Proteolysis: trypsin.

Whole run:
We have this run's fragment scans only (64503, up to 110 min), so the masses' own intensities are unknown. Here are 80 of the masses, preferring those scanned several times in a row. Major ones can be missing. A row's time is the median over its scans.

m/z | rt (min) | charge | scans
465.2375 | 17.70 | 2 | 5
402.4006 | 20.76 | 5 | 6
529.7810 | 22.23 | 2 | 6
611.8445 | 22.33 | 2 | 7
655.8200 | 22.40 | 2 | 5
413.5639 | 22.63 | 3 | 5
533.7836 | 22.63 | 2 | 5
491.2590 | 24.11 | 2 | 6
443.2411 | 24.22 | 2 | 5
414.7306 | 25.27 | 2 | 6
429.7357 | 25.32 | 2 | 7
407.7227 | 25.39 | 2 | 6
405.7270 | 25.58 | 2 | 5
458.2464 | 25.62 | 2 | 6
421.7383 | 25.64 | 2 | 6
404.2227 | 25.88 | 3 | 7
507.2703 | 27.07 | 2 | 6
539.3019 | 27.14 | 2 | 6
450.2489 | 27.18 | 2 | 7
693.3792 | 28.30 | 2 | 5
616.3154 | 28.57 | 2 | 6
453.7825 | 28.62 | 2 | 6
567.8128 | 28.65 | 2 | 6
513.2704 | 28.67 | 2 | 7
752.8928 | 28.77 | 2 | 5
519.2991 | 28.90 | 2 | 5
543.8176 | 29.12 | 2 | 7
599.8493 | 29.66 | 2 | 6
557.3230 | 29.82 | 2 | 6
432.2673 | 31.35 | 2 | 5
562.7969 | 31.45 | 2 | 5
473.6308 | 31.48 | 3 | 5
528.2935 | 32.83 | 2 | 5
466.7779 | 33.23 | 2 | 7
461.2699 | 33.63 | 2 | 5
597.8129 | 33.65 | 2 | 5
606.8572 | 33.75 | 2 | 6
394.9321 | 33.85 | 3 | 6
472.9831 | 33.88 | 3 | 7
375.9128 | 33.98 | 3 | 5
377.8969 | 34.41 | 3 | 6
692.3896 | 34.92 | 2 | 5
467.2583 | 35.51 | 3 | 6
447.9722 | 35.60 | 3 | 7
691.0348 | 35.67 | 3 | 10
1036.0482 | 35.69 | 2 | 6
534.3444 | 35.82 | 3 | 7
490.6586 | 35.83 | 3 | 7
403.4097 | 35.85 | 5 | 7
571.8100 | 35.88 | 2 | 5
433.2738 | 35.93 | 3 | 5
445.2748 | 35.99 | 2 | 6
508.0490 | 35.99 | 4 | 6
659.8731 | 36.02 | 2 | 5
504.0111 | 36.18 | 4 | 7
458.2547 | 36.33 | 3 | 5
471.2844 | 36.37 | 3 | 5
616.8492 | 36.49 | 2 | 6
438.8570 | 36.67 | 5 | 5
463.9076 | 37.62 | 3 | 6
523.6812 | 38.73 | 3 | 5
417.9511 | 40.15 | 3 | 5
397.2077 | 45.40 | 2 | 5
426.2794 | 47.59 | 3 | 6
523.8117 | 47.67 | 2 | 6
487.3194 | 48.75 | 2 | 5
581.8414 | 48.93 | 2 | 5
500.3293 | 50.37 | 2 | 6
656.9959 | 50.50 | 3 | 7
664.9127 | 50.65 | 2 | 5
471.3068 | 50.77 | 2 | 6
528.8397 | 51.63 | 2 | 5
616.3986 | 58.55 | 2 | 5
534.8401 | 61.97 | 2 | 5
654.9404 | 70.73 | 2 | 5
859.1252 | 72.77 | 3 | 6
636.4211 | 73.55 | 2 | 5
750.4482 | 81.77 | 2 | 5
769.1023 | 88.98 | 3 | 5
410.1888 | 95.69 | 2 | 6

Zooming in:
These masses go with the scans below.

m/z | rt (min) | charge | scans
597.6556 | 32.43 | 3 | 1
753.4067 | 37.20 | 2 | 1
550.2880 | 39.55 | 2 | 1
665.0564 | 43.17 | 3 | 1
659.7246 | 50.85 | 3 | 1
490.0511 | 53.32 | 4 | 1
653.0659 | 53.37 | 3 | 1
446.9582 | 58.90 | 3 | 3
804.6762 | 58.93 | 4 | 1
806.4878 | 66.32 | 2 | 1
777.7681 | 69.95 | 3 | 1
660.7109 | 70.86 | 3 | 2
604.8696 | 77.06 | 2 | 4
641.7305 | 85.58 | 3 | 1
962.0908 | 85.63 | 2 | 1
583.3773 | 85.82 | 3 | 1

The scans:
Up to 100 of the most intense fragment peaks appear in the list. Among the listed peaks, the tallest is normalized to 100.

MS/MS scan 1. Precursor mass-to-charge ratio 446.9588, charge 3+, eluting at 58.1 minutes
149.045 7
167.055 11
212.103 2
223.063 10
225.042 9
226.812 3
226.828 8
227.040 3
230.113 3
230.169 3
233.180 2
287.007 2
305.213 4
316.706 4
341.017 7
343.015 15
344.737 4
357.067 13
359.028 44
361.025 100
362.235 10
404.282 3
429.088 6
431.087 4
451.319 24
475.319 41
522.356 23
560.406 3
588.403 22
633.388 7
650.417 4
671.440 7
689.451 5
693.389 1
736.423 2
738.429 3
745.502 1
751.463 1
Candidate sequences: {"[TMTpro]-GLLTQAK[TMTpro]": "confident, 99%"}
Explained peaks:
mz,ion
305.21,cleaved tag
362.24,b1
451.32,y1
475.32,b2
522.36,y2
560.41,a3
588.40,b3
633.39,y3-NH3
650.42,y3
671.44,b4-H2O
689.45,b4
751.46,y4

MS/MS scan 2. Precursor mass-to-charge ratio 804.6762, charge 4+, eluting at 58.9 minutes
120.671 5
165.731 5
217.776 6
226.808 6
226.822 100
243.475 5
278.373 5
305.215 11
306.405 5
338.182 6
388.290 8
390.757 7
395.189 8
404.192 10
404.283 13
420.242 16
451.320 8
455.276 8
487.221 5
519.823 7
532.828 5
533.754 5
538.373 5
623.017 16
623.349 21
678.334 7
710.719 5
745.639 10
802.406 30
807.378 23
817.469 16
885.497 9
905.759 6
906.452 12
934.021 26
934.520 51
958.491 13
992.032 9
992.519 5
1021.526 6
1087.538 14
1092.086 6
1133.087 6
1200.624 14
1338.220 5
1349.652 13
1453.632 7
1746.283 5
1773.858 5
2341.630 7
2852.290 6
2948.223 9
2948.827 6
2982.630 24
Candidate sequences: {"[TMTpro]-N[Deamidated]NGSEVQSLDPHK[TMTpro]IEGVPESNISR": "leaning, 80%", "[TMTpro]-NN[Deamidated]GSEVQSLDPHK[TMTpro]IEGVPESNISR": "doubtful, 5%"}
These differ only in where the modification sits.
Explained peaks (top candidate):
mz,ion
305.22,cleaved tag
420.24,b1
623.02,y14^3
623.35,y14^3+i
678.33,b4
802.41,y7
807.38,b5
885.50,y13^2
906.45,b6
934.02,y14^2
934.52,y14^2+i
958.49,y9
1087.54,y10
1200.62,y11
1349.65,b10

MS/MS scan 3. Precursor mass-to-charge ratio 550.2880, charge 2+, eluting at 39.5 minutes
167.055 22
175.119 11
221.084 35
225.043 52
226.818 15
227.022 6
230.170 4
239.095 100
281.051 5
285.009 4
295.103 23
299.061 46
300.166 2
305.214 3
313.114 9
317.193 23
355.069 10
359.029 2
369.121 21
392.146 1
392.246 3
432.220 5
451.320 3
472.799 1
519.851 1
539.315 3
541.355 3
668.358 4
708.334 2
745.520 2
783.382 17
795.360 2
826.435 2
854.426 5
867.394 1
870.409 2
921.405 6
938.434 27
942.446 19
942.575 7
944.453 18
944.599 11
Candidate sequences: {"[TMTpro]-SFEDAAR": "fairly confident, 90%"}
Explained peaks:
mz,ion
175.12,y1
300.17,y3-NH3
305.21,cleaved tag
317.19,y3
392.25,b1
432.22,y4
539.32,b2
668.36,b3
708.33,y6
783.38,b4
854.43,b5

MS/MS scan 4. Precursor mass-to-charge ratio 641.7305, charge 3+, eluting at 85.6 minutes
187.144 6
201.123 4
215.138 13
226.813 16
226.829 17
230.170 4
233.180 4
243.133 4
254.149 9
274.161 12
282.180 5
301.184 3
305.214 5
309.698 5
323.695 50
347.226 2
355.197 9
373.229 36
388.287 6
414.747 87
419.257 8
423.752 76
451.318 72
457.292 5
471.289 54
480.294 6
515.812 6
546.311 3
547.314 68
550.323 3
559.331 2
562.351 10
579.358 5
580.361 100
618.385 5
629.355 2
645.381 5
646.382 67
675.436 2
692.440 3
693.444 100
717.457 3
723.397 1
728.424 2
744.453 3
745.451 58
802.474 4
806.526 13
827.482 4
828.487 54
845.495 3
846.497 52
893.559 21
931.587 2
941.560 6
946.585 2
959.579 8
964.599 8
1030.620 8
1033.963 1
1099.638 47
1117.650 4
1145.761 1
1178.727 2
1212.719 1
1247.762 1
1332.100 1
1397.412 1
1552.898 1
Candidate sequences: {"[TMTpro]-NQVVTLASIIEK[TMTpro]": "confident, 99%"}
Explained peaks:
mz,ion
187.14,internal TL-CO
201.12,internal VT
215.14,internal TL
243.13,internal IE
305.21,cleaved tag
347.23,y3^2
419.26,b1
451.32,y1
547.31,b2
562.35,y2-H2O
580.36,y2
618.39,a3
629.36,b3-NH3
646.38,b3
675.44,y3-H2O
693.44,y3
717.46,a4
728.42,b4-NH3
744.45,y11-NH3^2
745.45,b4
806.53,y4
828.49,b5-H2O
846.50,b5
893.56,y5
931.59,a6
946.59,y6-H2O
959.58,b6
964.60,y6
1030.62,b7
1099.64,b8-H2O
1117.65,b8
1178.73,y8
1212.72,b9-H2O

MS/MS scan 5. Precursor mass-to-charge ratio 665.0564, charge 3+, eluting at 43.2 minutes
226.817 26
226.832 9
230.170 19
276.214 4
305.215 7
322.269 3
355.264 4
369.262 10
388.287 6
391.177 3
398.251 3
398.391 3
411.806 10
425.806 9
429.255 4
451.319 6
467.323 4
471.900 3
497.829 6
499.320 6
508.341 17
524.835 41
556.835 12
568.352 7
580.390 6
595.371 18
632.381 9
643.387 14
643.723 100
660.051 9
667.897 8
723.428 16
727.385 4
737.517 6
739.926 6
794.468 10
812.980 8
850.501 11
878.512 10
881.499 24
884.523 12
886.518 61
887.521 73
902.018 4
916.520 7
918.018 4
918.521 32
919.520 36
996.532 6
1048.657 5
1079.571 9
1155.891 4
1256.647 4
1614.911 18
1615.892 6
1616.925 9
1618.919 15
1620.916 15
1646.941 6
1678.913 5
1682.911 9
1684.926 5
Candidate sequences: {"[TMTpro]-K[TMTpro]LM[Oxidation]DSAGASGK[TMTpro]": "confident, 99%"}
Explained peaks:
mz,ion
305.22,cleaved tag
369.26,b1^2
425.81,b2^2
451.32,y1
499.32,b3^2
508.34,y2
556.84,b4^2
595.37,y3
643.72,prec-CH4SO^3
723.43,y5
737.52,b1
794.47,y6
881.50,y7
996.53,y8
1048.66,b4-CH4SO
1079.57,y9-CH4SO
1256.65,y10

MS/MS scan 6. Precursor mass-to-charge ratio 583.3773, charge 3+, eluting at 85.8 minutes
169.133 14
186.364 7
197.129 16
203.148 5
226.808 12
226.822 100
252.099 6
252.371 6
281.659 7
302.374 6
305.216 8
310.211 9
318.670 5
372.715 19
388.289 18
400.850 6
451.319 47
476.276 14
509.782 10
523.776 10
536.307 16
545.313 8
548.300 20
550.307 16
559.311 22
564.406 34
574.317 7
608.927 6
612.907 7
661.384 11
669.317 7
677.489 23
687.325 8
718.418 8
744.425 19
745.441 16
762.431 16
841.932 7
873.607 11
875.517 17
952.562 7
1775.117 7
Candidate sequences: {"[TMTpro]-N[Deamidated]QITLPVILK[TMTpro]": "leaning, 75%", "[TMTpro]-NQ[Deamidated]ITLPVILK[TMTpro]": "doubtful, 25%"}
These differ only in where the modification sits.
Explained peaks (top candidate):
mz,ion
305.22,cleaved tag
310.21,internal LPV
451.32,y1
548.30,b2
564.41,y2
661.38,b3
677.49,y3
744.43,b4-H2O
762.43,b4
873.61,y5
875.52,b5

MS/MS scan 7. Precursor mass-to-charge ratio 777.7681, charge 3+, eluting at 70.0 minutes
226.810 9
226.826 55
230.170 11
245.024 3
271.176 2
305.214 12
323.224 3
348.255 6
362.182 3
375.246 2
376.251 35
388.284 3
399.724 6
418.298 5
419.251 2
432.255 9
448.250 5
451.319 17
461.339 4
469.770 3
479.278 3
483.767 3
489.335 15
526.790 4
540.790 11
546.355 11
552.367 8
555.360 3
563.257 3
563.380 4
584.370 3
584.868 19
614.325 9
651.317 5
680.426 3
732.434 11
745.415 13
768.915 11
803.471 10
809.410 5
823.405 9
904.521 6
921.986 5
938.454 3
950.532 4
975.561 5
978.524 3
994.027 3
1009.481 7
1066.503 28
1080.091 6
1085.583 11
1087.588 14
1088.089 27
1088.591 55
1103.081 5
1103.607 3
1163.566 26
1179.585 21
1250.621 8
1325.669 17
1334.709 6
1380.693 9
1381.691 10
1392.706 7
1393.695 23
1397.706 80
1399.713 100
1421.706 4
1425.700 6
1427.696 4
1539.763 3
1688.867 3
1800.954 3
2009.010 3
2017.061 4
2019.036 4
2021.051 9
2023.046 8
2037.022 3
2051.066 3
Candidate sequences: {"[TMTpro]-ALGW[Trp->Kynurenin]K[TMTpro]PQETFESGIR": "fairly confident, 90%"}
Explained peaks:
mz,ion
271.18,y2-NH3
305.21,cleaved tag
348.26,a1
376.25,b1
432.26,y4
461.34,a2
489.34,b2
546.36,b3
584.87,b5^2
803.47,b9-H2O^2
809.41,y7
921.99,y13^2
938.45,y8
950.53,b11^2
978.52,y14^2
1066.50,y9
1163.57,y10

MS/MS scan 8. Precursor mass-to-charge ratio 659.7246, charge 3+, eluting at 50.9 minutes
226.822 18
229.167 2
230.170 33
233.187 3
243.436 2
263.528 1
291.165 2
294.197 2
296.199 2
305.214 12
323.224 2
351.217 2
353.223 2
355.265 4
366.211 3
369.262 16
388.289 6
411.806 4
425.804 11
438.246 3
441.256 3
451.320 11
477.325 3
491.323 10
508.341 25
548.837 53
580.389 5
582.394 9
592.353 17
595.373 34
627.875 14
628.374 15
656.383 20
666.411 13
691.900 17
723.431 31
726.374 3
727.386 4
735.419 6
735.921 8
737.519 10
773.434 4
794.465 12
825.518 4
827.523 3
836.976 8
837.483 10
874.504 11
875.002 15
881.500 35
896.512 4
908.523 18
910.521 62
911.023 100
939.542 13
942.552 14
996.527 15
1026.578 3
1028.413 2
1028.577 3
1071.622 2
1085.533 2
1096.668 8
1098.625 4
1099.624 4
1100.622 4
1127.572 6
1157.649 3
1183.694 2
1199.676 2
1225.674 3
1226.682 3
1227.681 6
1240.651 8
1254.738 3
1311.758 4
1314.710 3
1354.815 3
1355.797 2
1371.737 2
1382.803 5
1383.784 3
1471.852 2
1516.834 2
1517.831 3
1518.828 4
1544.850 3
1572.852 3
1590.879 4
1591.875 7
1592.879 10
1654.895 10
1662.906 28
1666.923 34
Compared with scan 5, the neutral mass is about 16.00 Da lighter. The peaks in common include scan 5's b2^2, y1, y2, y3, y5, y6, y7 and y8. Moved by the same mass, divided by the ion's charge: scan 5's b3^2 to 491.32, b4^2 to 548.84, y10 to 1240.65.
Candidate sequences: {"[TMTpro]-K[TMTpro]LMDSAGASGK[TMTpro]": "confident, 99%"}
Explained peaks:
mz,ion
305.21,cleaved tag
369.26,b1^2
425.80,b2^2
441.26,y7^2
451.32,y1
491.32,b3^2
508.34,y2
548.84,b4^2
592.35,b5^2
595.37,y3
627.88,b6^2
628.37,b6^2+i
656.38,b7^2
666.41,y4
691.90,b8^2
723.43,y5
735.42,b9^2
735.92,b9^2+i
737.52,b1
794.47,y6
881.50,y7
996.53,y8
1096.67,b4
1127.57,y9
1183.69,b5
1240.65,y10
1254.74,b6
1311.76,b7
1382.80,b8

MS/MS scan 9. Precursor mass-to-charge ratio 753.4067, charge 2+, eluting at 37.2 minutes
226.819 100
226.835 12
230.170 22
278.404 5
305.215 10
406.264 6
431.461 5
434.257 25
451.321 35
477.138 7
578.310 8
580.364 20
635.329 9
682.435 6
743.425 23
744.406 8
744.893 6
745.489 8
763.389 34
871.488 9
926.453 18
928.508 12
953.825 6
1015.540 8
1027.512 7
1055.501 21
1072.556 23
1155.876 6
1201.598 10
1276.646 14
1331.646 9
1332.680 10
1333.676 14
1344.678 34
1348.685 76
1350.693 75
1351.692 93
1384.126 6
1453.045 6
Candidate sequences: {"[TMTpro]-EGSGQYEK[TMTpro]": "confident, 99%"}
Explained peaks:
mz,ion
305.22,cleaved tag
406.26,a1
434.26,b1
451.32,y1
578.31,b3
580.36,y2
635.33,b4
743.43,y3
744.41,prec-H2O^2
744.89,prec-NH3^2
763.39,b5
871.49,y4
926.45,b6
928.51,y5
1015.54,y6
1055.50,b7
1072.56,y7

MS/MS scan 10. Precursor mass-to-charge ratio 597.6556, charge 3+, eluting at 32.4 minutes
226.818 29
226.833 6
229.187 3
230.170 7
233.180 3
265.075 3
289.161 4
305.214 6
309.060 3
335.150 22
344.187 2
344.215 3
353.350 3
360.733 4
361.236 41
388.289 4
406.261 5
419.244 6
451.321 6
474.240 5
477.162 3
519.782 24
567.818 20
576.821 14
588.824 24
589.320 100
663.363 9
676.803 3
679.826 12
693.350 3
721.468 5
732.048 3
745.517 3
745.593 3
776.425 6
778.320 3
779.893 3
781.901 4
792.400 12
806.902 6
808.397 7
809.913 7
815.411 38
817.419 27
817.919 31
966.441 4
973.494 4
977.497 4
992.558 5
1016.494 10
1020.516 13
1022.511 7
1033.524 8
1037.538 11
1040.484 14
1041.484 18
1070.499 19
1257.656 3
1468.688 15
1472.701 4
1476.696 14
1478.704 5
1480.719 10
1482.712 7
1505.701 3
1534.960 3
Candidate sequences: {"[TMTpro]-TQEEYDNRK[TMTpro]": "fairly confident, 90%"}
Explained peaks:
mz,ion
305.21,cleaved tag
361.24,y3^2
406.26,b1
451.32,y1
663.36,b3
693.35,y8^2
721.47,y3
792.40,b4
1070.50,b6
1257.66,y7

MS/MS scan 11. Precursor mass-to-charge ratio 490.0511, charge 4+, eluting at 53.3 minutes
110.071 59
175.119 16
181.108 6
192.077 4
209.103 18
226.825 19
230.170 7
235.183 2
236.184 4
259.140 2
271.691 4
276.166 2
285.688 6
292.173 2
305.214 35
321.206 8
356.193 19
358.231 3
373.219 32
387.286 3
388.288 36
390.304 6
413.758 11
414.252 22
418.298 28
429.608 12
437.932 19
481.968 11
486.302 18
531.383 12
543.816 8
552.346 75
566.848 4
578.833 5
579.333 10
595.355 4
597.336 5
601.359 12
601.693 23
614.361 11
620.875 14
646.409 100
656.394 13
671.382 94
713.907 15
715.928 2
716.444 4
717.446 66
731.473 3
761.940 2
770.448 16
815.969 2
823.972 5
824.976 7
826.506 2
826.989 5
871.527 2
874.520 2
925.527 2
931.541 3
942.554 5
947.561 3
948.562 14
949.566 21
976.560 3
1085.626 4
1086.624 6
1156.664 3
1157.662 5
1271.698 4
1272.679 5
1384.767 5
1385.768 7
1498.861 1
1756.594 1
Candidate sequences: {"[TMTpro]-LLDAHK[TMTpro]GQLPTR": "confident, 99%"}
Explained peaks:
mz,ion
110.07,imm H
175.12,y1
181.11,internal AH-CO
209.10,internal AH
259.14,y2-NH3
276.17,y2
305.21,cleaved tag
356.19,y3-NH3
373.22,y3
390.30,a1
414.25,y8^3
418.30,b1
429.61,b6^3
437.93,y9^3
486.30,y4
531.38,b2
552.35,y7^2
597.34,y5-NH3
614.36,y5
620.88,y8^2
646.41,b3
656.39,y9^2
671.38,y6
713.91,y10^2
717.45,b4
731.47,internal K[TMTpro]GQL
761.94,y11-NH3^2
770.45,y11^2

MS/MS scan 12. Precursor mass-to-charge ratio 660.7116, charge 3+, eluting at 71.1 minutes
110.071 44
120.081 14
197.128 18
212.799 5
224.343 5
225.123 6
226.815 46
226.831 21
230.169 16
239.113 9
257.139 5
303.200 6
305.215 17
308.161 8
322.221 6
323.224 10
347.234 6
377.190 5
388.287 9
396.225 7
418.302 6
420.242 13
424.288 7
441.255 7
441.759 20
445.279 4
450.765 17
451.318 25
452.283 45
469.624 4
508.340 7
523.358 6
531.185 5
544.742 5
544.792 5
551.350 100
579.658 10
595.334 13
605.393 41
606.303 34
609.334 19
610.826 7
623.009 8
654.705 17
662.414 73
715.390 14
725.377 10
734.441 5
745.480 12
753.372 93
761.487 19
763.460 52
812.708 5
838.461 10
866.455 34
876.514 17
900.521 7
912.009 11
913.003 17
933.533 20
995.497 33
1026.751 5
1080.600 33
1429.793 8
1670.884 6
Candidate sequences: {"[TMTpro]-FVPIN[Deamidated]GFHTGPGK[TMTpro]": "confident, 99%"}
Explained peaks:
mz,ion
110.07,imm H
120.08,imm F
197.13,internal VP
239.11,internal HT
303.20,y3^2
305.22,cleaved tag
424.29,a1
441.76,y6-H2O^2
450.77,y6^2
451.32,y1
452.28,b1
508.34,y2
523.36,a2
551.35,b2
605.39,y3
609.33,b8^2
654.71,prec-H2O^3
662.41,y4
715.39,y11^2
761.49,b4
763.46,y5
876.51,b5
900.52,y6
933.53,b6
1080.60,b7

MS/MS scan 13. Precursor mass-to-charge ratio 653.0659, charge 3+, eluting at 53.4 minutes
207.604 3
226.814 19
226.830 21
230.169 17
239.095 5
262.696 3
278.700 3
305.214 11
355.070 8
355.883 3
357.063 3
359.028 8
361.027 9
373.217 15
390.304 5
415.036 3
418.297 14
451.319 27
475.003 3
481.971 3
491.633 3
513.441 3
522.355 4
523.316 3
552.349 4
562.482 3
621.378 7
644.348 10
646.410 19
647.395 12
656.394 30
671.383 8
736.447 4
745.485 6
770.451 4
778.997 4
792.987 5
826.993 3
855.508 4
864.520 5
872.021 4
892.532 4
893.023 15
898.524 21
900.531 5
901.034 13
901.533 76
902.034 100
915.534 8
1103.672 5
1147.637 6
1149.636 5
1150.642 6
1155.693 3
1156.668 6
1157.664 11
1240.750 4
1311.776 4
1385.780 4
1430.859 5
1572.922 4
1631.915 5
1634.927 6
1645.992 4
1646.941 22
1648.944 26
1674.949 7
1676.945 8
Same neutral mass as scan 11, at another charge and at about the same time. Recurring here: scan 11's b1, b3, y3, y6, y7^2, y9^2 and y11^2.
Candidate sequences: {"[TMTpro]-LLDAHK[TMTpro]GQLPTR": "confident, 99%"}
Explained peaks:
mz,ion
305.21,cleaved tag
373.22,y3
390.30,a1
418.30,b1
552.35,y7^2
646.41,b3
647.40,prec-NH3^3
656.39,y9^2
671.38,y6
736.45,b8^2
770.45,y11^2
792.99,b9^2
1103.67,y7
1240.75,y8
1311.78,y9

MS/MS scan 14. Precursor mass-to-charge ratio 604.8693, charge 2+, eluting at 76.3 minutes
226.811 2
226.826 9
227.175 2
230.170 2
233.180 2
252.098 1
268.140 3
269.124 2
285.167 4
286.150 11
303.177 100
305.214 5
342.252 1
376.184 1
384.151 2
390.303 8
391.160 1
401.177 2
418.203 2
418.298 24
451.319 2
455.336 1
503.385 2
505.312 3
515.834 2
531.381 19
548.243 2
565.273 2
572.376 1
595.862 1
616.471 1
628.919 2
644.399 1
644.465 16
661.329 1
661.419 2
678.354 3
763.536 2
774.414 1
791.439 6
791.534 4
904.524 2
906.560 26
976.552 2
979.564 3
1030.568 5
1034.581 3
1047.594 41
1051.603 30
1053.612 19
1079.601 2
Candidate sequences: {"[TMTpro]-IILFDQR": "confident, 99%"}
Explained peaks:
mz,ion
227.18,internal IL
285.17,y2-H2O
286.15,y2-NH3
303.18,y2
305.21,cleaved tag
376.18,internal LFD
390.30,a1
391.16,internal FDQ
401.18,y3-NH3
418.20,y3
418.30,b1
503.39,a2
531.38,b2
548.24,y4-NH3
565.27,y4
595.86,prec-H2O^2
616.47,a3
644.47,b3
661.33,y5-NH3
678.35,y5
763.54,a4
774.41,y6-NH3
791.44,y6
791.53,b4
906.56,b5

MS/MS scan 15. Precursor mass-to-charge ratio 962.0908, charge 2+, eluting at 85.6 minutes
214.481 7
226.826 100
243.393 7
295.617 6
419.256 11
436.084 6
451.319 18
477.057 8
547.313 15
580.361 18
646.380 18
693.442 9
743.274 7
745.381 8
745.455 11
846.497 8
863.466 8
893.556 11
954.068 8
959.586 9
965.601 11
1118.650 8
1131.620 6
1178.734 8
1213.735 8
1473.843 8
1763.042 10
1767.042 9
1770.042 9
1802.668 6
The same neutral mass as scan 4, at another charge and at about the same time. Shared peaks include that scan's b4, b5, b6, y1, y2, y3, y5 and y8.
Candidate sequences: {"[TMTpro]-NQVVTLASIIEK[TMTpro]": "confident, 99%"}
Explained peaks:
mz,ion
419.26,b1
451.32,y1
547.31,b2
580.36,y2
646.38,b3
693.44,y3
745.46,b4
846.50,b5
893.56,y5
959.59,b6
1178.73,y8

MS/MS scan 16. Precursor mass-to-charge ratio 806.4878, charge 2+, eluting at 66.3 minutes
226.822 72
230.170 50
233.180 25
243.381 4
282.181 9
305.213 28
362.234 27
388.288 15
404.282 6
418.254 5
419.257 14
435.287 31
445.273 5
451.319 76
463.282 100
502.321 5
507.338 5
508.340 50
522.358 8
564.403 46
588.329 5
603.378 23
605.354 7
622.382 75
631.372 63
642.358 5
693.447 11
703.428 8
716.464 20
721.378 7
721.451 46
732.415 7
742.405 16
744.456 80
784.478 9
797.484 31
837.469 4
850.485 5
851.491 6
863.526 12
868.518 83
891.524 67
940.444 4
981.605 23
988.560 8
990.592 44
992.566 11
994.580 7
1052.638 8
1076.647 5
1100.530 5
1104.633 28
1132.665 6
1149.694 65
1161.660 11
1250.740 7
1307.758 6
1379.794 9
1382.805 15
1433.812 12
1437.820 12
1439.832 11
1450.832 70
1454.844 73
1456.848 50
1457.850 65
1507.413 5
Candidate sequences: {"[TMTpro]-GTPAIFVNGK[TMTpro]": "confident, 99%"}
Explained peaks:
mz,ion
282.18,internal PAI
305.21,cleaved tag
362.23,b1
435.29,a2
445.27,b2-H2O
451.32,y1
463.28,b2
508.34,y2
603.38,a4
605.35,y3-NH3
622.38,y3
631.37,b4
642.36,internal PAIFVN
716.46,a5
721.45,y4
744.46,b5
797.48,prec-H2O^2
851.49,y5-NH3
863.53,a6
868.52,y5
891.52,b6
981.61,y6
990.59,b7
1052.64,y7
1104.63,b8
1132.67,y8-NH3
1149.69,y8
1161.66,b9
1250.74,y9

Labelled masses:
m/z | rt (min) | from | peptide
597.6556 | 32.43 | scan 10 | [TMTpro]-TQEEYDNRK[TMTpro]
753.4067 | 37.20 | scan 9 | [TMTpro]-EGSGQYEK[TMTpro]
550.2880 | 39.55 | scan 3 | [TMTpro]-SFEDAAR
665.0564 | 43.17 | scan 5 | [TMTpro]-K[TMTpro]LM[Oxidation]DSAGASGK[TMTpro]
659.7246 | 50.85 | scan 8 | [TMTpro]-K[TMTpro]LMDSAGASGK[TMTpro]
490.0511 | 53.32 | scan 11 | [TMTpro]-LLDAHK[TMTpro]GQLPTR
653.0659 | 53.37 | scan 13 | [TMTpro]-LLDAHK[TMTpro]GQLPTR
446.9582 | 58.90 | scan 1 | [TMTpro]-GLLTQAK[TMTpro]
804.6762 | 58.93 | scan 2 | [TMTpro]-N[Deamidated]NGSEVQSLDPHK[TMTpro]IEGVPESNISR (site uncertain)
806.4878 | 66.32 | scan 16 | [TMTpro]-GTPAIFVNGK[TMTpro]
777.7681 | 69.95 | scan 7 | [TMTpro]-ALGW[Trp->Kynurenin]K[TMTpro]PQETFESGIR
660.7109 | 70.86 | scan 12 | [TMTpro]-FVPIN[Deamidated]GFHTGPGK[TMTpro]
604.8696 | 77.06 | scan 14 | [TMTpro]-IILFDQR
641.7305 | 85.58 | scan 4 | [TMTpro]-NQVVTLASIIEK[TMTpro]
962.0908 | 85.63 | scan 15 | [TMTpro]-NQVVTLASIIEK[TMTpro]
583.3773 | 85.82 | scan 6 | [TMTpro]-N[Deamidated]QITLPVILK[TMTpro] (site uncertain)